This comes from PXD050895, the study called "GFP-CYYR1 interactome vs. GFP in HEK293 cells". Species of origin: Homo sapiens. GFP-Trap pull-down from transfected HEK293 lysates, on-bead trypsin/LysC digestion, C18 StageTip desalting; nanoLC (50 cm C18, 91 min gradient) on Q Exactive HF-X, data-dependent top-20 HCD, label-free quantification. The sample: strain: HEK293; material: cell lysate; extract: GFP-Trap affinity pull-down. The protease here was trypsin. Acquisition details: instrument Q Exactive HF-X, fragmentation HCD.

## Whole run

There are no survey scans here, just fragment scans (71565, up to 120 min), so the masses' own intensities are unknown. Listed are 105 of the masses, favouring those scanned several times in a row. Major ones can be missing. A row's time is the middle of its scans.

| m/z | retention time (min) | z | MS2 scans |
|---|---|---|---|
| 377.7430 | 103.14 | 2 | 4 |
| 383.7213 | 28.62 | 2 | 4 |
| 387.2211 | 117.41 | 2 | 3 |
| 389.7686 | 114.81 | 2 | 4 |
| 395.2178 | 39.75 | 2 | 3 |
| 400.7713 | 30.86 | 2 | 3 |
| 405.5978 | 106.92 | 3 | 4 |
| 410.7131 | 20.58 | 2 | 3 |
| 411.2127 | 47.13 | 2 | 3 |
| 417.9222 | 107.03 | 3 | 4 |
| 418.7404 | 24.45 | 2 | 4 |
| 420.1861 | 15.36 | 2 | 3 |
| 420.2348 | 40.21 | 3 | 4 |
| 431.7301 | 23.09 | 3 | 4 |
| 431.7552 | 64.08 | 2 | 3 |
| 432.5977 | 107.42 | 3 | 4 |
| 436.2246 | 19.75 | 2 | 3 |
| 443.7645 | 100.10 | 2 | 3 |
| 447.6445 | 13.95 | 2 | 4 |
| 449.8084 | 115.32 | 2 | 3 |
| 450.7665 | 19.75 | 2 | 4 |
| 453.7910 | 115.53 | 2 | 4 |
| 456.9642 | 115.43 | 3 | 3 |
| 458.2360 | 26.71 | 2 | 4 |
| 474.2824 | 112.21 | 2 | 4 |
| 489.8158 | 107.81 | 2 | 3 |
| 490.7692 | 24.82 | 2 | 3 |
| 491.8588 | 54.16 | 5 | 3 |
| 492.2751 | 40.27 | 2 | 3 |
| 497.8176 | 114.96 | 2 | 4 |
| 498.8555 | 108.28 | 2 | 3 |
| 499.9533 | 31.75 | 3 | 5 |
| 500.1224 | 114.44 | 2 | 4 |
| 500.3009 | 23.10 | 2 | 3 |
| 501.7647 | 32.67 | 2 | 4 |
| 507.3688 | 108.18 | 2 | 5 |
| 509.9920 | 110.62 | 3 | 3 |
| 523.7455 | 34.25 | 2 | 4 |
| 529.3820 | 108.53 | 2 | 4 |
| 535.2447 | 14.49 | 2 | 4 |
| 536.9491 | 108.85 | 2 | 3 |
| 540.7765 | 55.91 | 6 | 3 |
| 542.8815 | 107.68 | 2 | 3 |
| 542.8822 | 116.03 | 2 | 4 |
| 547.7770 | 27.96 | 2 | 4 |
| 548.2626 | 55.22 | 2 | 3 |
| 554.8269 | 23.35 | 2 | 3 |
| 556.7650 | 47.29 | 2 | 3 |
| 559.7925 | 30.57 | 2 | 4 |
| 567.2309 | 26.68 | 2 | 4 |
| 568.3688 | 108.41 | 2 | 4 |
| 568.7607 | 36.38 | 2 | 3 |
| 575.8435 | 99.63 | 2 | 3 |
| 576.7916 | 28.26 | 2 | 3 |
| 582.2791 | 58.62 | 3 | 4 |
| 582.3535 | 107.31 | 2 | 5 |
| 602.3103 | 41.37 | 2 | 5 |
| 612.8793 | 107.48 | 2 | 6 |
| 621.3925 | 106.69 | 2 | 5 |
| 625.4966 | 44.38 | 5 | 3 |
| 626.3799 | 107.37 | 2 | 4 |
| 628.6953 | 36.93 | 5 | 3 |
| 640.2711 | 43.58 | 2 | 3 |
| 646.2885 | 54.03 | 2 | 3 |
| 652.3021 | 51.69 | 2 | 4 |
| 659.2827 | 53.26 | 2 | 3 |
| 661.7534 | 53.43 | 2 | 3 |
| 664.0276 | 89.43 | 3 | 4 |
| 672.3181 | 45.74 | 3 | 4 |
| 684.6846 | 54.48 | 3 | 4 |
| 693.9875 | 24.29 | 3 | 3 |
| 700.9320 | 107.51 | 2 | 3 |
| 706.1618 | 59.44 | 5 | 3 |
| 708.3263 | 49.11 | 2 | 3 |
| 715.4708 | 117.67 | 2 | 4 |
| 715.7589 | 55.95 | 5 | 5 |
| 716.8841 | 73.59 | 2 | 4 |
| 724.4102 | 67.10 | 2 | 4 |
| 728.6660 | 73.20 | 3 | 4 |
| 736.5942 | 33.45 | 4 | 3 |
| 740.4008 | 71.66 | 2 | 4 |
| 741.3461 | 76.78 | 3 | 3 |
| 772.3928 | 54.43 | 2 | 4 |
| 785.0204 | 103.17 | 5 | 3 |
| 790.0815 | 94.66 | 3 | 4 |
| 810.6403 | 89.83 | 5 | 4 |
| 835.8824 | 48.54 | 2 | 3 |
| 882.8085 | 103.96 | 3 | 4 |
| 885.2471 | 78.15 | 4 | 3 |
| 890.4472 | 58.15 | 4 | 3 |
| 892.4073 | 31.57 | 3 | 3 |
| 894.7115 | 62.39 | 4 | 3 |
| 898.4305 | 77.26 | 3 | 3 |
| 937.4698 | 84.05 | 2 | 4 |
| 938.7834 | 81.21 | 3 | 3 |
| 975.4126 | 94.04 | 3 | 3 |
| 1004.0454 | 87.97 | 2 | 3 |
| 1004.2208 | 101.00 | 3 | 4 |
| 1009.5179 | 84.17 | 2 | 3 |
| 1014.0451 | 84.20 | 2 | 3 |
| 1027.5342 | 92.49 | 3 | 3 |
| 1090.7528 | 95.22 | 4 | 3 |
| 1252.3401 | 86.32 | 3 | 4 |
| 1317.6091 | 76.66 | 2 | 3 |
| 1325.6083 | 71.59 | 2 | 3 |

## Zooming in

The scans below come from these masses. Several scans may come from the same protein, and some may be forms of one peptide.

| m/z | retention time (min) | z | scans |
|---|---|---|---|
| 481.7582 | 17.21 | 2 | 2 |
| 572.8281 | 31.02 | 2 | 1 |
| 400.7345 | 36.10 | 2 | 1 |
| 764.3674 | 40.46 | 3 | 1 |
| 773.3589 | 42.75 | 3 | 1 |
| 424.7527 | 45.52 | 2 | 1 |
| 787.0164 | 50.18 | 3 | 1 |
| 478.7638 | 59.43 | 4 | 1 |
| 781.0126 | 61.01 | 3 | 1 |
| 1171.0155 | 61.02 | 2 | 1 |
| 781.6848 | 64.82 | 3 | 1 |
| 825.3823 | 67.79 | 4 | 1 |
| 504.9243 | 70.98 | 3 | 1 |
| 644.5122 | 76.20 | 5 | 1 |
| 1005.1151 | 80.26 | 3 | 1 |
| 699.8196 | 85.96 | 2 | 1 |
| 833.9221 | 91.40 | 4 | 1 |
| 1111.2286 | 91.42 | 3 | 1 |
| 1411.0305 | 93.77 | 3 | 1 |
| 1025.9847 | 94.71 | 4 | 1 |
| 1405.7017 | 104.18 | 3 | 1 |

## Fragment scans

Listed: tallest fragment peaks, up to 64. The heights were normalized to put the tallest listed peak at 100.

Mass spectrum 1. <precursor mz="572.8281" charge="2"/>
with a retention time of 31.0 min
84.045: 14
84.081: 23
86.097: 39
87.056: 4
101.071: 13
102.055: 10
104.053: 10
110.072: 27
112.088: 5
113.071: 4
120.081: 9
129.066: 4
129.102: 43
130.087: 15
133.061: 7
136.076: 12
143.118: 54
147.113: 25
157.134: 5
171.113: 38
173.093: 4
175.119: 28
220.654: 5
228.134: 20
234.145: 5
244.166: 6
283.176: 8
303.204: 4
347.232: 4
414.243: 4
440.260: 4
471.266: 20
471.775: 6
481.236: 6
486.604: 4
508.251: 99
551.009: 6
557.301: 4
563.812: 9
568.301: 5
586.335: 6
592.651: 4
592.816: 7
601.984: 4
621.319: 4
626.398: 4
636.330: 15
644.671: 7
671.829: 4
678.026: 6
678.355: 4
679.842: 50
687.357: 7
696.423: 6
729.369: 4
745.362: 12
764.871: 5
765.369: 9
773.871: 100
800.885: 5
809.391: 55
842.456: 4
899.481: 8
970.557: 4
Possible identities:
1) VCARGEIIGVK 0.90
Source protein: Inorganic pyrophosphatase (PPA1, Q15181)
Peak assignments:
84.045: imm. E-H2O
84.081: imm. K-NH3
86.097: imm. L/I
102.055: imm. E
112.088: imm. R-NH3
129.102: y1-H2O
130.087: y1-NH3
147.113: y1
303.204: y3
729.369: b7
842.456: b8
899.481: b9

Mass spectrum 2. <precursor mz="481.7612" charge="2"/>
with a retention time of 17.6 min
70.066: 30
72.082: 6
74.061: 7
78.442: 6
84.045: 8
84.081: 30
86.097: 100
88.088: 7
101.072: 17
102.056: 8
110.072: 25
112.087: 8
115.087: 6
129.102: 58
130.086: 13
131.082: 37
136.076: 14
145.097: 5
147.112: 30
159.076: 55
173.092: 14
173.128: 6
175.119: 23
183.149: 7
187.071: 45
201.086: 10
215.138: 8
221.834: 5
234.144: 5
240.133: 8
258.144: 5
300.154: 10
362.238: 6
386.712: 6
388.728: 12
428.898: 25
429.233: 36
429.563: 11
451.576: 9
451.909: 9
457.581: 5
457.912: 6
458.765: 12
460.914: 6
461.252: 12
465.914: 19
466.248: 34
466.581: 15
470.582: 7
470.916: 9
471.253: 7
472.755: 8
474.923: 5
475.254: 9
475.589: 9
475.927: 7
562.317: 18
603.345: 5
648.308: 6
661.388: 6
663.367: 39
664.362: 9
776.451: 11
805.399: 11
Possible identities:
1) DALTAEKSK 0.99
Source protein: Calcyclin-binding protein (CACYBP, Q9HB71)
Peak assignments:
74.061: imm. T
84.045: imm. E-H2O
84.081: imm. K-NH3
86.097: imm. L/I
102.056: imm. E
129.102: y1-H2O
130.086: y1-NH3
147.112: y1
159.076: a2
187.071: b2
234.144: y2
300.154: b3
362.238: y3
388.728: y7++
472.755: p-H2O++
562.317: y5
663.367: y6
776.451: y7

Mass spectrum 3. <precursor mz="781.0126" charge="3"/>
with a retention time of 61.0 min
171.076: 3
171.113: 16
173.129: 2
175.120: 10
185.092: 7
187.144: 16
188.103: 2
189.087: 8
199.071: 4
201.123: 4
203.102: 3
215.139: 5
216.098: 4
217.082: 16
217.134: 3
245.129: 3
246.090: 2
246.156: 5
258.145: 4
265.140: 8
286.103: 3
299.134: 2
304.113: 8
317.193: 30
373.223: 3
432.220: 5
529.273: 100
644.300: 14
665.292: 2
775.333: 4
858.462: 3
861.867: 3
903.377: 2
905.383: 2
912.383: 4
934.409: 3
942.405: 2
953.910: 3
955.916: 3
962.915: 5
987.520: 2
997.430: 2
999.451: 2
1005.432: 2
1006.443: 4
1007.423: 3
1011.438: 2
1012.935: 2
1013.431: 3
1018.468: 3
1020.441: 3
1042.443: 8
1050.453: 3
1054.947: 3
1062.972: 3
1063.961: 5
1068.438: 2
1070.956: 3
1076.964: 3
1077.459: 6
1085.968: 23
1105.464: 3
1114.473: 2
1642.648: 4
Possible identities:
1) GISCM(ox)NTTLSE(-h2o)SPFKCDPDAAR 0.10
2) GISCM(ox)NT(-h2o)TLSESPFKCDPDAAR 0.10
3) GISCM(ox)NTT(-h2o)LSESPFKCDPDAAR 0.10
4) GISCM(ox)NTTLSES(-h2o)PFKCDPDAAR 0.05
The fragments leave the site open.
Source protein: Inorganic pyrophosphatase (PPA1, Q15181), if the peptide is right
Peak assignments (first sequence):
171.076: int(SE(-h2o)-CO)
171.113: b2
173.129: int(IS-CO)
175.120: y1
185.092: int(SP)
187.144: int(TL-CO)
188.103: int(NT-CO)
199.071: int(SE(-h2o))
201.123: int(IS)
203.102: int(TT)
215.139: int(TL)
216.098: int(NT)
217.134: int(PF-CO)
245.129: int(PF)
246.156: y2
258.145: b3
265.140: y5++
286.103: int(SE(-h2o)S)
317.193: y3
373.223: int(PFK)
432.220: y4
529.273: y5
644.300: y6
775.333: p-NH3+++
1006.443: b10-H2O
1007.423: b10-NH3
1042.443: y19++
1076.964: y20-H2O++
1077.459: y20-NH3++
1085.968: y20++

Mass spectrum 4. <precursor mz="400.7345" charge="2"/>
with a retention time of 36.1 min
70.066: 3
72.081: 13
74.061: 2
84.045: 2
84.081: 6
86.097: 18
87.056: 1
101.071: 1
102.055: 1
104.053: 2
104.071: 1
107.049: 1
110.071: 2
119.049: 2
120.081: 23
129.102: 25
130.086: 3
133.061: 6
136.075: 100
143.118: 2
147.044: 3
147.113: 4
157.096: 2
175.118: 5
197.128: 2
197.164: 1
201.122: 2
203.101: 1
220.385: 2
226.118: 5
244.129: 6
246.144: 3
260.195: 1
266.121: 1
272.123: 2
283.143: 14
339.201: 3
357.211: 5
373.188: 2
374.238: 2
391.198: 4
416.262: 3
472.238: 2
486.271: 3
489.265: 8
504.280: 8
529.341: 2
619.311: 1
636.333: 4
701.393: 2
Possible identities:
1) VGDLGIAR 0.98
Source protein: Serine/threonine-protein kinase Nek4 (NEK4, P51957)
Peak assignments:
72.081: imm. V
86.097: imm. L/I
129.102: a2
157.096: b2
175.118: y1
244.129: a3
272.123: b3
416.262: y4
529.341: y5
701.393: y7

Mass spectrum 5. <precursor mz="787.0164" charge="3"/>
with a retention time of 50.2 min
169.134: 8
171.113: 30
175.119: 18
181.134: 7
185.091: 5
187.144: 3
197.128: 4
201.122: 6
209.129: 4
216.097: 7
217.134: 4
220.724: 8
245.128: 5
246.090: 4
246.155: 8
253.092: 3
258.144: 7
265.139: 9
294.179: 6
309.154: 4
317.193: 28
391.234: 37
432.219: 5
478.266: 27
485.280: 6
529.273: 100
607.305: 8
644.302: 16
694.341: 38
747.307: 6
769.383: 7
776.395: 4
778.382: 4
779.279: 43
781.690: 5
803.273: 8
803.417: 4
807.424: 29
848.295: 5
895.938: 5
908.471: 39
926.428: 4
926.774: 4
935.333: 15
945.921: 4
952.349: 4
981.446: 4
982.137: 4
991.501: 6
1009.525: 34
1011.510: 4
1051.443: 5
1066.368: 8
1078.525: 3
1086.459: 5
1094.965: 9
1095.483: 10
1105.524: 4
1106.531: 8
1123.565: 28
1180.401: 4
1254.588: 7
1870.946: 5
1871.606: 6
Possible identities:
1) GISCM(ox)NTTLSESPFKCDPDAAR 0.90
Source protein: Inorganic pyrophosphatase (PPA1, Q15181)
Peak assignments:
171.113: b2
175.119: y1
246.155: y2
258.144: b3
265.139: y5++
317.193: y3
432.219: y4
529.273: y5
644.302: y6
747.307: y7
926.428: y17++
1051.443: y19++
1086.459: y20-NH3++
1094.965: y20++

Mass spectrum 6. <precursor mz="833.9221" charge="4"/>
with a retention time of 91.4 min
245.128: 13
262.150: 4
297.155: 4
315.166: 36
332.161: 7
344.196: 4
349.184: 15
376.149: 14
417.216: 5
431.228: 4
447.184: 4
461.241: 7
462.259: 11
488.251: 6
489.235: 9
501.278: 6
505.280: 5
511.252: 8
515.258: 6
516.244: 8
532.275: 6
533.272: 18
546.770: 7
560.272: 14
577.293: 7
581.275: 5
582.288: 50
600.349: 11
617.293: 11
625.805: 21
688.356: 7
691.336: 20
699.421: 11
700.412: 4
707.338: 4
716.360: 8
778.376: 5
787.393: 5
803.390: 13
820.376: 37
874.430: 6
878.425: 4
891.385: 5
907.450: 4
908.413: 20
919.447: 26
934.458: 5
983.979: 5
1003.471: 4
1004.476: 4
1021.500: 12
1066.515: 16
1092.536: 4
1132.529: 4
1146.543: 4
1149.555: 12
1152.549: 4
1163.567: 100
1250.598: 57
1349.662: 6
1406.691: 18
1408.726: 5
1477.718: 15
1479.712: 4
Possible identities:
1) PFDTVFIFYM(ox)KPGQKTNQEILKNVESSR 0.20
2) TTQ(deam)VPQFILDDFIQNDRAAECNIVVTQPR 0.20
3) TTQVPQ(deam)FILDDFIQNDRAAECNIVVTQPR 0.15
4) TTQVPQFILDDFIQNDRAAECNIVVTQPR picked at isotope +1 0.10
Peak assignments (first sequence):
245.128: b2
262.150: y2
332.161: a3
349.184: y3
532.275: a5
560.272: b5
577.293: y5
691.336: y6
707.338: b6

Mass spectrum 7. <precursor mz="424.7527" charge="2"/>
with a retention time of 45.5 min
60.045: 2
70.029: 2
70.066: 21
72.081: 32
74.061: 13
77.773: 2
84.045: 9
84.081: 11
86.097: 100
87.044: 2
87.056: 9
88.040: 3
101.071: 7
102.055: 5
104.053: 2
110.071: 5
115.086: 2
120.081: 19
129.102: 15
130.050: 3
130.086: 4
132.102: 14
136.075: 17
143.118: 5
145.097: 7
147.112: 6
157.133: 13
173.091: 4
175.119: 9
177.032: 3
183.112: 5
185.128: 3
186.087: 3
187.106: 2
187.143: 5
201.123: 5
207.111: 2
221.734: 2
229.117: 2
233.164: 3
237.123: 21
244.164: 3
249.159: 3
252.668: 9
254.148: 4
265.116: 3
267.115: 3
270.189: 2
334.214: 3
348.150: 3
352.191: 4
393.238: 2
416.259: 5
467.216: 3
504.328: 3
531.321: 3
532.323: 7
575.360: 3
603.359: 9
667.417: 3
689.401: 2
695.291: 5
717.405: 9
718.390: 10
Possible identities:
1) LRYVANL 0.55
Source protein: Inorganic pyrophosphatase (PPA1, Q15181) (or a close relative), if the peptide is right
Peak assignments:
72.081: imm. V
86.097: imm. L/I
87.056: imm. N
132.102: y1
136.075: imm. Y
186.087: int(AN)
229.117: y2-NH3
270.189: b2
504.328: a4
532.323: b4
603.359: b5
717.405: b6
718.390: y6-NH3

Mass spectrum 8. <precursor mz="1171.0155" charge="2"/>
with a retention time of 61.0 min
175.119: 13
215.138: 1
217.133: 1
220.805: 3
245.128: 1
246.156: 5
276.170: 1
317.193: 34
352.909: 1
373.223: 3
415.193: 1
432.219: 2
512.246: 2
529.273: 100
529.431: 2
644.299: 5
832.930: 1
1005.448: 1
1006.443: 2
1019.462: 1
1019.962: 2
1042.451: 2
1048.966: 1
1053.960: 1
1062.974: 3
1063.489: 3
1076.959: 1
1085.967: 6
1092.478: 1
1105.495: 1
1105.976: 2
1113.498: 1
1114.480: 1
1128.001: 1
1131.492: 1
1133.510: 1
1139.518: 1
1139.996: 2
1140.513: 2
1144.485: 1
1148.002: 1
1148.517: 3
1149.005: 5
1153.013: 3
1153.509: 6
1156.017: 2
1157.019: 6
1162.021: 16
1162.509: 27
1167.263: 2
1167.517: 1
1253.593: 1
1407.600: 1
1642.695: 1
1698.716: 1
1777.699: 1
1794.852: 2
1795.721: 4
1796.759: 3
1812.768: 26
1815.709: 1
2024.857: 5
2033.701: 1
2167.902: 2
Possible identities:
1) GISCM(ox)NTT(-h2o)LSESPFKCDPDAAR 0.10
2) GISCM(ox)NT(-h2o)TLSESPFKCDPDAAR 0.10
3) GISCM(ox)NTTLSE(-h2o)SPFKCDPDAAR 0.05
4) GISCM(ox)NTTLS(-h2o)ESPFKCDPDAAR 0.05
The fragments leave the site open.
Source protein: Inorganic pyrophosphatase (PPA1, Q15181), if the peptide is right
Peak assignments (first sequence):
175.119: y1
217.133: int(PF-CO)
245.128: int(PF)
246.156: y2
276.170: int(FK)
317.193: y3
373.223: int(PFK)
415.193: y4-NH3
432.219: y4
512.246: y5-NH3
529.273: y5
644.299: y6
1005.448: y9-NH3
1006.443: b10
1042.451: y19++
1053.960: y20-CH4SO++
1076.959: y20-H2O++
1085.967: y20++
1133.510: y21-H2O++
1162.021: p-H2O++
1162.509: p-NH3++
1795.721: b17-NH3
1812.768: b17
2024.857: b19

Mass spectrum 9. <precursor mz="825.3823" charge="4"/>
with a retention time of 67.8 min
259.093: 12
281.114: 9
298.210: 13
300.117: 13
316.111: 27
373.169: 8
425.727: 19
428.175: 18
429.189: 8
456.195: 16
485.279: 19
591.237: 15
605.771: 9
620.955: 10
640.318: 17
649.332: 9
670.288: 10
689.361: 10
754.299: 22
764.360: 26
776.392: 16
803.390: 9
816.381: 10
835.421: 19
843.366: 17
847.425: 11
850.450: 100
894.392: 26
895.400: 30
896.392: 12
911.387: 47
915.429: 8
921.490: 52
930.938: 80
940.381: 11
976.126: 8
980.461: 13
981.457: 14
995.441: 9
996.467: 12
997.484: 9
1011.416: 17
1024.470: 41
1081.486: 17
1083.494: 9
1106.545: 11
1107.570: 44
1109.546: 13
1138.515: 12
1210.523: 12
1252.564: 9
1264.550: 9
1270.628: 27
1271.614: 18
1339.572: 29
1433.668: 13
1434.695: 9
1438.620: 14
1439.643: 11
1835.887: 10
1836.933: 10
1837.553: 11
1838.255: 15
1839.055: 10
Possible identities:
1) LRSYEDM(ox)IGEEVPSDQYYWAPLAQHER 0.99
Source protein: Catenin delta-1 (CTNND1, O60716)
Peak assignments:
259.093: int(EE)
300.117: int(PSD)
316.111: int(GEE)
425.727: y7++
428.175: int(PSDQ)
456.195: b7++
591.237: int(PSDQY)
605.771: b10++
620.955: y15+++
640.318: y5
649.332: b5
670.288: b11++
754.299: int(PSDQYY)
764.360: b6
850.450: y7
911.387: b7
921.490: y8
930.938: y15++
980.461: y16++
1024.470: b8
1081.486: b9
1107.570: y9
1210.523: b10
1264.550: b21-H2O++
1270.628: y10
1339.572: b11
1433.668: y11
1438.620: b12

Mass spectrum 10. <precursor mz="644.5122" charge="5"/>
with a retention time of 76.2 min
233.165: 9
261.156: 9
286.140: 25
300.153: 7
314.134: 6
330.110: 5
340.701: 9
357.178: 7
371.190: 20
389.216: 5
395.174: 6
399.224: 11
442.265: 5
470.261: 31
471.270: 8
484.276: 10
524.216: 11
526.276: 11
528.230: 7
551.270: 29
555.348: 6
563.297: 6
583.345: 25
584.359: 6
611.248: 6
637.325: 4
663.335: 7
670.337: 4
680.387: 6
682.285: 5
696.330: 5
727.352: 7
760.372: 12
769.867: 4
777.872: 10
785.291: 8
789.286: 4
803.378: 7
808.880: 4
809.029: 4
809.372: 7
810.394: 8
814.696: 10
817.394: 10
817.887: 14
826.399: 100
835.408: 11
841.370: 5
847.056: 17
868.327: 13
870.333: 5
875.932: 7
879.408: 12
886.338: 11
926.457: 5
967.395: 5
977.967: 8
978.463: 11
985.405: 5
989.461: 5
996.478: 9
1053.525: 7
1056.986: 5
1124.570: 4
Possible identities:
1) AIVDALPPPCESACTVPTDVDKWFHHQKN 0.99
Source protein: Inorganic pyrophosphatase (PPA1, Q15181)
Peak assignments:
261.156: y2
286.140: int(VDA)
300.153: int(DAL)
314.134: int(PTD)
330.110: int(PCE)
389.216: y3
395.174: int(PPPC)
399.224: b4
442.265: a5
470.261: b5
524.216: int(PPPCE)
526.276: y4
528.230: int(PTDVD)
551.270: y13+++
555.348: a6
583.345: b6
611.248: int(PPPCES)
663.335: y5
680.387: b7
727.352: y11++
777.872: y12++
810.394: y6
814.696: y21+++
817.394: y13-H2O++
817.887: y13-NH3++
826.399: y13++
847.056: y22+++
875.932: y14++
879.408: y23+++
926.457: y15++
977.967: y16++
978.463: y16++ 13C
996.478: y7
1056.986: y18++
1124.570: y8

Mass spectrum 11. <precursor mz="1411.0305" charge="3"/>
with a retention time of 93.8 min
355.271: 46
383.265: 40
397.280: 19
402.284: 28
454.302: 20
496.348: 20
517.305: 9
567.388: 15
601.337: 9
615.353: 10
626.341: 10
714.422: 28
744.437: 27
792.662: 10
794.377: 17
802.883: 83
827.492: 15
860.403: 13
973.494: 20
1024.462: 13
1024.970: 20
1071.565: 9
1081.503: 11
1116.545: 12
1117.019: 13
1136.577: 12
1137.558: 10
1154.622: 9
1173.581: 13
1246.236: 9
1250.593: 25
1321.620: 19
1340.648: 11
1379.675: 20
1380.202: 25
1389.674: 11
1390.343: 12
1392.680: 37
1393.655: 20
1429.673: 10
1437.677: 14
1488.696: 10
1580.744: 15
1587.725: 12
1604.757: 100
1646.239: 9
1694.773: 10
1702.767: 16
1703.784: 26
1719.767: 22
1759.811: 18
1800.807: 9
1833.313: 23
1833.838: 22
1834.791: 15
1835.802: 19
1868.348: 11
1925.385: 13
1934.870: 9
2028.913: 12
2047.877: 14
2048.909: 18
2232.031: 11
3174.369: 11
Possible identities:
1) VLGILAM(ox)IDEGETDWKVIAINVDDPDAANYNDINDVKR 0.99
Source protein: Inorganic pyrophosphatase (PPA1, Q15181)
Peak assignments:
383.265: b4
397.280: int(LGIL)
402.284: y3
496.348: b5
517.305: y4
567.388: b6
714.422: b7
744.437: y6
794.377: y14-NH3++
802.883: y14++
827.492: b8
860.403: y15++
973.494: y8
1024.462: y18++
1024.970: y18++ 13C
1071.565: b10
1116.545: y20++
1136.577: y9
1250.593: y10
1321.620: y11
1340.648: b13-H2O
1379.675: y24++
1392.680: y12
1580.744: y28++
1587.725: y14-NH3
1604.757: y14
1702.767: y30++
1719.767: y15
1834.791: y16
1835.802: y16 13C
1868.348: y33++
2047.877: y18
2232.031: y20

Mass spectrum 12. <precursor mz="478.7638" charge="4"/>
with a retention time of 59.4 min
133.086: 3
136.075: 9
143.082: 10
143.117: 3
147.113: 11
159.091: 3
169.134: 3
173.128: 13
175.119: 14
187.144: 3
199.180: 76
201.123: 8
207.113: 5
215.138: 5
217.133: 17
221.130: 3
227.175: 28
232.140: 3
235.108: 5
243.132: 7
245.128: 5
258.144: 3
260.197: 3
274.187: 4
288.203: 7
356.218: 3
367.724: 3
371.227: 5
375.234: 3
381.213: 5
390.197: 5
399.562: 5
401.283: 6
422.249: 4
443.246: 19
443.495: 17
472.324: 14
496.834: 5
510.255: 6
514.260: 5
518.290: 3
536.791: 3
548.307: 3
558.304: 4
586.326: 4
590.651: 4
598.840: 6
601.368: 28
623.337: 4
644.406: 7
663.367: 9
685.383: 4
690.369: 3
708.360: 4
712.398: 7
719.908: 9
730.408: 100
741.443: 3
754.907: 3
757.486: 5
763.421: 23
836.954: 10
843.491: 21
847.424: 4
Possible identities:
1) AAPFSLEYRVFLKNEK 0.99
Source protein: Inorganic pyrophosphatase (PPA1, Q15181)
Peak assignments:
136.075: imm. Y
143.082: b2
147.113: y1
258.144: y2-H2O
381.213: y6-NH3++
390.197: y3
399.562: y9+++
443.246: y14++++
443.495: y14++++ 13C
518.290: y4
558.304: y13+++
590.651: y14+++
598.840: y9++
663.367: y10++
719.908: y11++
754.907: y12-NH3++
763.421: y12++
836.954: y13++
Probable second peptide in the scan: LLEEALLR (2+), giving y1 175.119, b2 227.175, y2 288.203, b3 356.218, y3 401.283, y4 472.324, y5 601.368, y6 730.408, y7 843.491

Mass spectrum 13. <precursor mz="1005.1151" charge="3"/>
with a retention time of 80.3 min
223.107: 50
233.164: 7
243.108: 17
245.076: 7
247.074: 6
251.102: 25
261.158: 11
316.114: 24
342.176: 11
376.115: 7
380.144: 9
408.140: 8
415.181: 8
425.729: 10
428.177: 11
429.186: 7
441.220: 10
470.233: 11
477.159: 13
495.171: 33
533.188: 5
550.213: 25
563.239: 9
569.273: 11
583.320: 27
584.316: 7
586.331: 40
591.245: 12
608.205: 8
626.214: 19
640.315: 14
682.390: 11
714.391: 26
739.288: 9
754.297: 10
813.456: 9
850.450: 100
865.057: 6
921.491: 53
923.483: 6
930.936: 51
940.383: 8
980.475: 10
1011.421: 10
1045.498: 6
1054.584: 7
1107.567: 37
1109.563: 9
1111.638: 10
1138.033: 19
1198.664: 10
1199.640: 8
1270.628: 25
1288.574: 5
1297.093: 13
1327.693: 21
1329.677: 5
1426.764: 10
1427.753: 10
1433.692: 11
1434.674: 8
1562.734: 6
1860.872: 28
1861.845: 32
Compared with scan 9, this peptide measures about 285.18 Da lighter. Shared peaks include scan 9's y7, y7++, y8, y9, y10, y11, y15++ and y16++. Moved by the same mass: scan 9's b7 to 626.214 (b5 here), b8 to 739.288 (b6 here).
Possible identities:
1) SYEDMIGEEVPSDQYYWAPLAQHER 0.99
Source protein: Catenin delta-1 (CTNND1, O60716)
Peak assignments:
223.107: a2
245.076: int(ED)
247.074: int(DM)
251.102: b2
316.114: int(GEE)
376.115: int(EDM)
380.144: b3
408.140: int(YED)
415.181: int(GEEV)
425.729: y7++
428.177: int(PSDQ)
441.220: y3
477.159: b4-H2O
495.171: b4
569.273: y4
608.205: b5-H2O
626.214: b5
640.315: y5
739.288: b6
754.297: int(PSDQYY)
850.450: y7
921.491: y8
930.936: y15++
980.475: y16++
1107.567: y9
1138.033: y19++
1270.628: y10
1433.692: y11
1860.872: y15

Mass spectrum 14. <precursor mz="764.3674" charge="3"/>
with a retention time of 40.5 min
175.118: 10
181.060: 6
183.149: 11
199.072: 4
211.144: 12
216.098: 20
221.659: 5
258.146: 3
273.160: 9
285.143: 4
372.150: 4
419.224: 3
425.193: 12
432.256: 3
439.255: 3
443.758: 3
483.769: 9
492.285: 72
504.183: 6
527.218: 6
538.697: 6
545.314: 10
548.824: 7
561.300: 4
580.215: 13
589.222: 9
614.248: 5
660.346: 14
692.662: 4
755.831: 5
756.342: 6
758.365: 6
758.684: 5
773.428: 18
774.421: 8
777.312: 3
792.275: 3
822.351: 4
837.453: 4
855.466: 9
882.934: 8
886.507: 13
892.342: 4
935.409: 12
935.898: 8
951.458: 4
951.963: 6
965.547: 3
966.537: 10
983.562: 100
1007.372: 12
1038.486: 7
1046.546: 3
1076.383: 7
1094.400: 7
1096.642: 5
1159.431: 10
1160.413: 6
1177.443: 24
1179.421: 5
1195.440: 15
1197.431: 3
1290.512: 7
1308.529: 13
Possible identities:
1) SQSSHSYDDSTLPLIDRNQK 0.99
Source protein: Catenin delta-1 (CTNND1, O60716)
Peak assignments:
183.149: int(LP-CO)
199.072: b2-NH3
211.144: int(LP)
216.098: b2
258.146: y2-NH3
273.160: y4++
372.150: b4-H2O
439.255: int(PLID)
443.758: y7++
483.769: y8-NH3++
492.285: y8++
504.183: b9++
527.218: b5
538.697: b10-H2O++
545.314: y4
548.824: y9++
589.222: b11-H2O++
614.248: b6
660.346: y5
758.365: p-H2O+++
758.684: p-NH3+++
773.428: y6
777.312: b7
882.934: y15++
886.507: y7
892.342: b8
951.458: y16++
951.963: y16++ 13C
965.547: y8-H2O
966.537: y8-NH3
983.562: y8
1007.372: b9
1038.486: y18++
1076.383: b10-H2O
1094.400: b10
1096.642: y9
1177.443: b11-H2O
1195.440: b11
1290.512: b12-H2O
1308.529: b12

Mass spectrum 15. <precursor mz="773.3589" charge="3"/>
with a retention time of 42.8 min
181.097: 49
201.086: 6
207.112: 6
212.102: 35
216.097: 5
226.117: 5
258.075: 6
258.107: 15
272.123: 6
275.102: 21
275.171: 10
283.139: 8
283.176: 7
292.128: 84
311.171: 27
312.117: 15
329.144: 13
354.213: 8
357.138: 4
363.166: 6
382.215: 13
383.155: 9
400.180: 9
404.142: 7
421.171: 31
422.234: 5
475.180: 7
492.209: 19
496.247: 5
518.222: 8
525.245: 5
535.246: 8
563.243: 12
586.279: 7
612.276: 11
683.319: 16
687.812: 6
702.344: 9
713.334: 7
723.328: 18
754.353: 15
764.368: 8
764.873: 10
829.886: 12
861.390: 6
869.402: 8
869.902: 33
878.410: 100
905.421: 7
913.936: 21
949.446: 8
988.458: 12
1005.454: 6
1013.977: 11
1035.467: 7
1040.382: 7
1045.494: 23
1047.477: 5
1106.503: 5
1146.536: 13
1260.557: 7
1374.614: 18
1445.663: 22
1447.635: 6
Possible identities:
1) YQEAAPNVANNTGPHAASCFGAK 0.99
Source protein: Catenin delta-1 (CTNND1, O60716)
Peak assignments:
201.086: int(EA)
212.102: int(PN)
216.097: int(NT)
258.107: int(QE)
272.123: int(EAA)
275.102: b2-NH3
275.171: y3
283.139: int(APN)
292.128: b2
311.171: int(PNV)
329.144: int(QEA)
400.180: int(QEAA)
404.142: b3-NH3
421.171: b3
422.234: y4
475.180: b4-NH3
492.209: b4
496.247: int(PNVAN)
525.245: y5
535.246: a5
563.243: b5
612.276: y6
683.319: y7
687.812: y14++
723.328: y15++
754.353: y8
764.368: y16-NH3++
764.873: y16-NH3++ 13C
829.886: y17++
869.402: y18-H2O++
869.902: y18-NH3++
878.410: y18++
905.421: y19-NH3++
913.936: y19++
949.446: y20++
988.458: y10
1005.454: y21-NH3++
1013.977: y21++
1045.494: y11
1146.536: y12
1260.557: y13
1374.614: y14
1445.663: y15

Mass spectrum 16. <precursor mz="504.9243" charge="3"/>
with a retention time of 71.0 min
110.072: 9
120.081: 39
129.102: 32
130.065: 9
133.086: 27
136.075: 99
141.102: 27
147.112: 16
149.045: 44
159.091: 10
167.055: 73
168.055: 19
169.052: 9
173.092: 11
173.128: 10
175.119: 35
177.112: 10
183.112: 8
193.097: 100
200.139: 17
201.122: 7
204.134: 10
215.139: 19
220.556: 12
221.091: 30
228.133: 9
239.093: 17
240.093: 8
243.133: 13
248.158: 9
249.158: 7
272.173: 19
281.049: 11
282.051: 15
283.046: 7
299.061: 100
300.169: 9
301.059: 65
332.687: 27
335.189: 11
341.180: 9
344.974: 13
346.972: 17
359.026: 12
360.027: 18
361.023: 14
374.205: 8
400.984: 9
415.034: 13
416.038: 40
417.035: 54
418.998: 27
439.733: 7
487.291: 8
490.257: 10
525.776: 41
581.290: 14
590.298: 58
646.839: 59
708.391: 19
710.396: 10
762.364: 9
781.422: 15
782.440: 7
Possible identities:
1) GYLEATVDWFRR 0.99
Source protein: Inorganic pyrophosphatase (PPA1, Q15181)
Peak assignments:
120.081: imm. F
136.075: imm. Y
159.091: imm. W
175.119: y1
193.097: a2
221.091: b2
332.687: y4++
439.733: y6++
490.257: y7++
525.776: y8++
581.290: y9-H2O++
590.298: y9++
646.839: y10++
762.364: y5-NH3

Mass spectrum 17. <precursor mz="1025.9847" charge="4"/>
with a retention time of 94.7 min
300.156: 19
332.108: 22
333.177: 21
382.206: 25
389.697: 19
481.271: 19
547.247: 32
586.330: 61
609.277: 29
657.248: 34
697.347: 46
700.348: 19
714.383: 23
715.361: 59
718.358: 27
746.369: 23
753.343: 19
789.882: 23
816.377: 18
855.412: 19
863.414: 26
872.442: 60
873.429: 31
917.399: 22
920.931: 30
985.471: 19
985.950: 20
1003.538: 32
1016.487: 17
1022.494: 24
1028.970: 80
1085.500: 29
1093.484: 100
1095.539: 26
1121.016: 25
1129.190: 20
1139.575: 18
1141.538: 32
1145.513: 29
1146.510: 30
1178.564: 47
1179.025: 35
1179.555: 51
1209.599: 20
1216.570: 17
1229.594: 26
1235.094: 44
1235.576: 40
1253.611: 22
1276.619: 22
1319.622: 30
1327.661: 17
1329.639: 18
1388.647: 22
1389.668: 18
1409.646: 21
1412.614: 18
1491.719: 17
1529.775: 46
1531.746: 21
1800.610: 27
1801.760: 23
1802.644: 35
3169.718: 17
Possible identities:
1) ESKEQLPPMSEDFLLDALSEDFSGPQNASSLKFEDAK picked at isotope +1 0.65
Source protein: Calpastatin (CAST, P20810), if the peptide is right
Peak assignments:
332.108: int(SED)
333.177: y3
609.277: y5
657.248: int(PPMSED)
697.347: b6-H2O
715.361: b6
746.369: y14++
789.882: y15++
816.377: b14++
863.414: y16++
920.931: y17++
985.471: y18++
1022.494: b18++
1028.970: y19++
1085.500: y20++
1095.539: y10
1121.016: y21++
1129.190: y31+++
1178.564: y22++
1179.025: b21-H2O++
1179.555: b21-NH3++
1209.599: y11
1235.094: y23++
1319.622: y12-H2O
1491.719: y14

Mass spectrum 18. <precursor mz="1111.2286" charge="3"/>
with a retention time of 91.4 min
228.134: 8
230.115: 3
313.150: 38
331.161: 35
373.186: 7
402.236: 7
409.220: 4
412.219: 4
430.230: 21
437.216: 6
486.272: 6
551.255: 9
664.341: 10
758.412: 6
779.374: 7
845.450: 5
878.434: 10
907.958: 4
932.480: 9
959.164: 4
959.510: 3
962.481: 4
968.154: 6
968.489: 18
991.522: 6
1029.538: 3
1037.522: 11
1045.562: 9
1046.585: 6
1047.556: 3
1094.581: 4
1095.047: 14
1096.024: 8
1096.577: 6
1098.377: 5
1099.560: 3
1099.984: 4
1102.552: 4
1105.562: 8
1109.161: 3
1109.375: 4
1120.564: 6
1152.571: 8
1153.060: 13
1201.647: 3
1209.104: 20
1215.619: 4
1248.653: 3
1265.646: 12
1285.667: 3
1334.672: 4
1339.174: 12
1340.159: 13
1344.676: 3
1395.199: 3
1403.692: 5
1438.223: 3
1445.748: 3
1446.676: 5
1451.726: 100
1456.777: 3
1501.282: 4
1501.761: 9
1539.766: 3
Possible identities:
1) TTQVPQFILDDFIQNDRAAECNIVVTQPR 0.90
Source protein: ATP-dependent RNA helicase A (DHX9, Q08211)
Peak assignments:
228.134: int(QV)
230.115: int(TQ)
313.150: b3-H2O
331.161: b3
373.186: int(PQF)
402.236: a4
412.219: b4-H2O
430.230: b4
486.272: int(PQFI)
1029.538: y9
1037.522: y18++
1095.047: y19++
1105.562: p-NH3+++
1152.571: y20++
1209.104: y21++
1265.646: y22++
1339.174: y23++
1451.726: y25++
1456.777: y13
1501.282: y26++
1501.761: b13-NH3

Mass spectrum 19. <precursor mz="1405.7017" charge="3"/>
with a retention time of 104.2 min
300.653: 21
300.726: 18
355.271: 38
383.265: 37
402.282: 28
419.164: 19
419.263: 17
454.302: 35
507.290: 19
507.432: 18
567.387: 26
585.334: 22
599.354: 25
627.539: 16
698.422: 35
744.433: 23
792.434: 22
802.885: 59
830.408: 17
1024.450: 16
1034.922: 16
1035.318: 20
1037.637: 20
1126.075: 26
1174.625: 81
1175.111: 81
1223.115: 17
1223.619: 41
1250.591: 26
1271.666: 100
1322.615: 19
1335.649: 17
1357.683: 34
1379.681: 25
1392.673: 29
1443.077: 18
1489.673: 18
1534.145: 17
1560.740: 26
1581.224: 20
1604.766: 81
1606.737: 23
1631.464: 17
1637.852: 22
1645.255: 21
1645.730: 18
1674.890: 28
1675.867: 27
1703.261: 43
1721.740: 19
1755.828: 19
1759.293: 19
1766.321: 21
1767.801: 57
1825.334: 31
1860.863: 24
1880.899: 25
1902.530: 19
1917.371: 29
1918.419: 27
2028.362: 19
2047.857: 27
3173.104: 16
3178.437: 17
Against scan 11, this peptide measures about 15.99 Da lighter. Shared peaks include scan 11's y3, y6, y10, y12, y14, y14++, y18++ and y24++. Moved by the same mass: that scan's b7 to 698.422.
Possible identities:
1) VLGILAMIDEGETDWKVIAINVDDPDAANYNDINDVKR 0.90
Source protein: Inorganic pyrophosphatase (PPA1, Q15181)
Peak assignments:
355.271: a4
383.265: b4
402.282: y3
567.387: b6
698.422: b7
744.433: y6
802.885: y14++
1024.450: y18++
1223.619: b12-H2O
1250.591: y10
1379.681: y24++
1392.673: y12
1489.673: y13-H2O
1604.766: y14
1645.255: y29++

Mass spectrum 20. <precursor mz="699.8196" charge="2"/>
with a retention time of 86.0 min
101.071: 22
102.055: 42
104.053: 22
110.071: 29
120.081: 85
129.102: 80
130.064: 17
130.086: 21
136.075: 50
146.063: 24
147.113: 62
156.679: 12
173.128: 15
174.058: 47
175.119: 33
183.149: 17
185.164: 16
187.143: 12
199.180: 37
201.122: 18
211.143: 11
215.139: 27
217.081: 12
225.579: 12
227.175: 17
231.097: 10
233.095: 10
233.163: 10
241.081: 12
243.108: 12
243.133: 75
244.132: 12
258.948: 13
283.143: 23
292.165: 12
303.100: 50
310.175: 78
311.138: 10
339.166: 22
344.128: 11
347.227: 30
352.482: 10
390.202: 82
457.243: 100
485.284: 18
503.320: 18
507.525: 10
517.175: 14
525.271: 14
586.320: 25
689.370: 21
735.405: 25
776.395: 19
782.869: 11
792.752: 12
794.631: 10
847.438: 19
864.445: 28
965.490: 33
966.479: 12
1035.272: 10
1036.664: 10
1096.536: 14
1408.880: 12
Possible identities:
1) (ac)-MEMTEMTGVSLK 0.99
Source protein: Pseudouridylate synthase 7 homolog (PUS7, Q96PZ0)
Peak assignments:
102.055: imm. E
104.053: imm. M
129.102: y1-H2O
130.086: y1-NH3
146.063: a1
147.113: y1
174.058: b1
303.100: b2
347.227: y3
503.320: y5
517.175: b4-H2O
735.405: y7
864.445: y8
965.490: y9
1096.536: y10

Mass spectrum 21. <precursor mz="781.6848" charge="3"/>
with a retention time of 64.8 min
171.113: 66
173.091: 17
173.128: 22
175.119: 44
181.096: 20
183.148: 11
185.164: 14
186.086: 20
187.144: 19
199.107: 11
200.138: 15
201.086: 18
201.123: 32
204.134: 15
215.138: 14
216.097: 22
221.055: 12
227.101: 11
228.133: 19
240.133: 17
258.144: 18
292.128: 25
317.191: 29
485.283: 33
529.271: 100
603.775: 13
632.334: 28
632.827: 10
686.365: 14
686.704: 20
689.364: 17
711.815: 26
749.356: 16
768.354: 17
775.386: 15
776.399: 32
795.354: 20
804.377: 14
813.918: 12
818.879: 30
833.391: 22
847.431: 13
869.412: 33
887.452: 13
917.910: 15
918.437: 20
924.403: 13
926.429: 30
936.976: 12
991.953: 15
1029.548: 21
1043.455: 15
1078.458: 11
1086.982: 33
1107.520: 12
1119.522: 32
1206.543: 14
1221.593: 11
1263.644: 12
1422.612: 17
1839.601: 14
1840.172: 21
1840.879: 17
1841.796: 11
Compared with scan 5, the neutral mass is about 15.99 Da lighter. The peaks in common include scan 5's b2, b3, y1, y3, y5 and y17++. Moved by the same mass, divided by the ion's charge: scan 5's y19++ to 1043.455, y20++ to 1086.982.
Possible identities:
1) GISCMNTTLSESPFKCDPDAAR 0.99
Source protein: Inorganic pyrophosphatase (PPA1, Q15181)
Peak assignments:
171.113: b2
173.128: int(IS-CO)
175.119: y1
187.144: int(TL-CO)
201.123: int(IS)
215.138: int(TL)
216.097: int(NT)
240.133: b3-H2O
258.144: b3
317.191: y3
529.271: y5
603.775: y11++
711.815: y13++
768.354: y14++
818.879: y15++
869.412: y16++
917.910: y17-NH3++
926.429: y17++
991.953: y18++
1043.455: y19++
1078.458: y20-NH3++
1086.982: y20++
1119.522: y10
1206.543: y11
1422.612: y13

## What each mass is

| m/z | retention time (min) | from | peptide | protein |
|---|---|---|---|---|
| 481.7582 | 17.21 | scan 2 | DALTAEKSK | CACYBP |
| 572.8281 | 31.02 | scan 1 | VCARGEIIGVK | PPA1 |
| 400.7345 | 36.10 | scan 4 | VGDLGIAR | NEK4 |
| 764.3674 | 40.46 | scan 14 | SQSSHSYDDSTLPLIDRNQK | CTNND1 |
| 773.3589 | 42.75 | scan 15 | YQEAAPNVANNTGPHAASCFGAK | CTNND1 |
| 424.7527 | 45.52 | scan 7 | LRYVANL (uncertain) | PPA1 (or a close relative), if the peptide is right |
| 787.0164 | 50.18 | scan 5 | GISCM(ox)NTTLSESPFKCDPDAAR | PPA1 |
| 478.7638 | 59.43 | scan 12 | AAPFSLEYRVFLKNEK | PPA1 |
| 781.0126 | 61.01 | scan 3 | GISCM(ox)NTTLSE(-h2o)SPFKCDPDAAR (only a guess) | PPA1, if the peptide is right |
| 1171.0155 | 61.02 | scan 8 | GISCM(ox)NTT(-h2o)LSESPFKCDPDAAR (only a guess) | PPA1, if the peptide is right |
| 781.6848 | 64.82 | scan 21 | GISCMNTTLSESPFKCDPDAAR | PPA1 |
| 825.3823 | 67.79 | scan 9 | LRSYEDM(ox)IGEEVPSDQYYWAPLAQHER | CTNND1 |
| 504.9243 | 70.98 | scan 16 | GYLEATVDWFRR | PPA1 |
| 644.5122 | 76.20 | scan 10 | AIVDALPPPCESACTVPTDVDKWFHHQKN | PPA1 |
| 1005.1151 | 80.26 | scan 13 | SYEDMIGEEVPSDQYYWAPLAQHER | CTNND1 |
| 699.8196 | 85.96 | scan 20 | (ac)-MEMTEMTGVSLK | PUS7 |
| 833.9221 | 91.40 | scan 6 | PFDTVFIFYM(ox)KPGQKTNQEILKNVESSR (only a guess) | - |
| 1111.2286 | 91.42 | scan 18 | TTQVPQFILDDFIQNDRAAECNIVVTQPR | DHX9 |
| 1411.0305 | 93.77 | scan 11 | VLGILAM(ox)IDEGETDWKVIAINVDDPDAANYNDINDVKR | PPA1 |
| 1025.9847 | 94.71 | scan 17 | ESKEQLPPMSEDFLLDALSEDFSGPQNASSLKFEDAK picked at isotope +1 (uncertain) | CAST, if the peptide is right |
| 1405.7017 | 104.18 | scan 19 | VLGILAMIDEGETDWKVIAINVDDPDAANYNDINDVKR | PPA1 |

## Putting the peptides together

- Scans 1, 5, 10, 11, 12, 16, 19 and 21: 6 peptides of Inorganic pyrophosphatase (PPA1, Q15181). These scans cover residues 10-25, 129-177, 181-192 and 239-289 of its 289 residues. Scans 3, 7 and 8 may belong here too.
- Scans 9, 13, 14 and 15: 4 peptides of Catenin delta-1 (CTNND1, O60716). These scans cover residues 318-344, 600-622 and 859-878 of its 968 residues.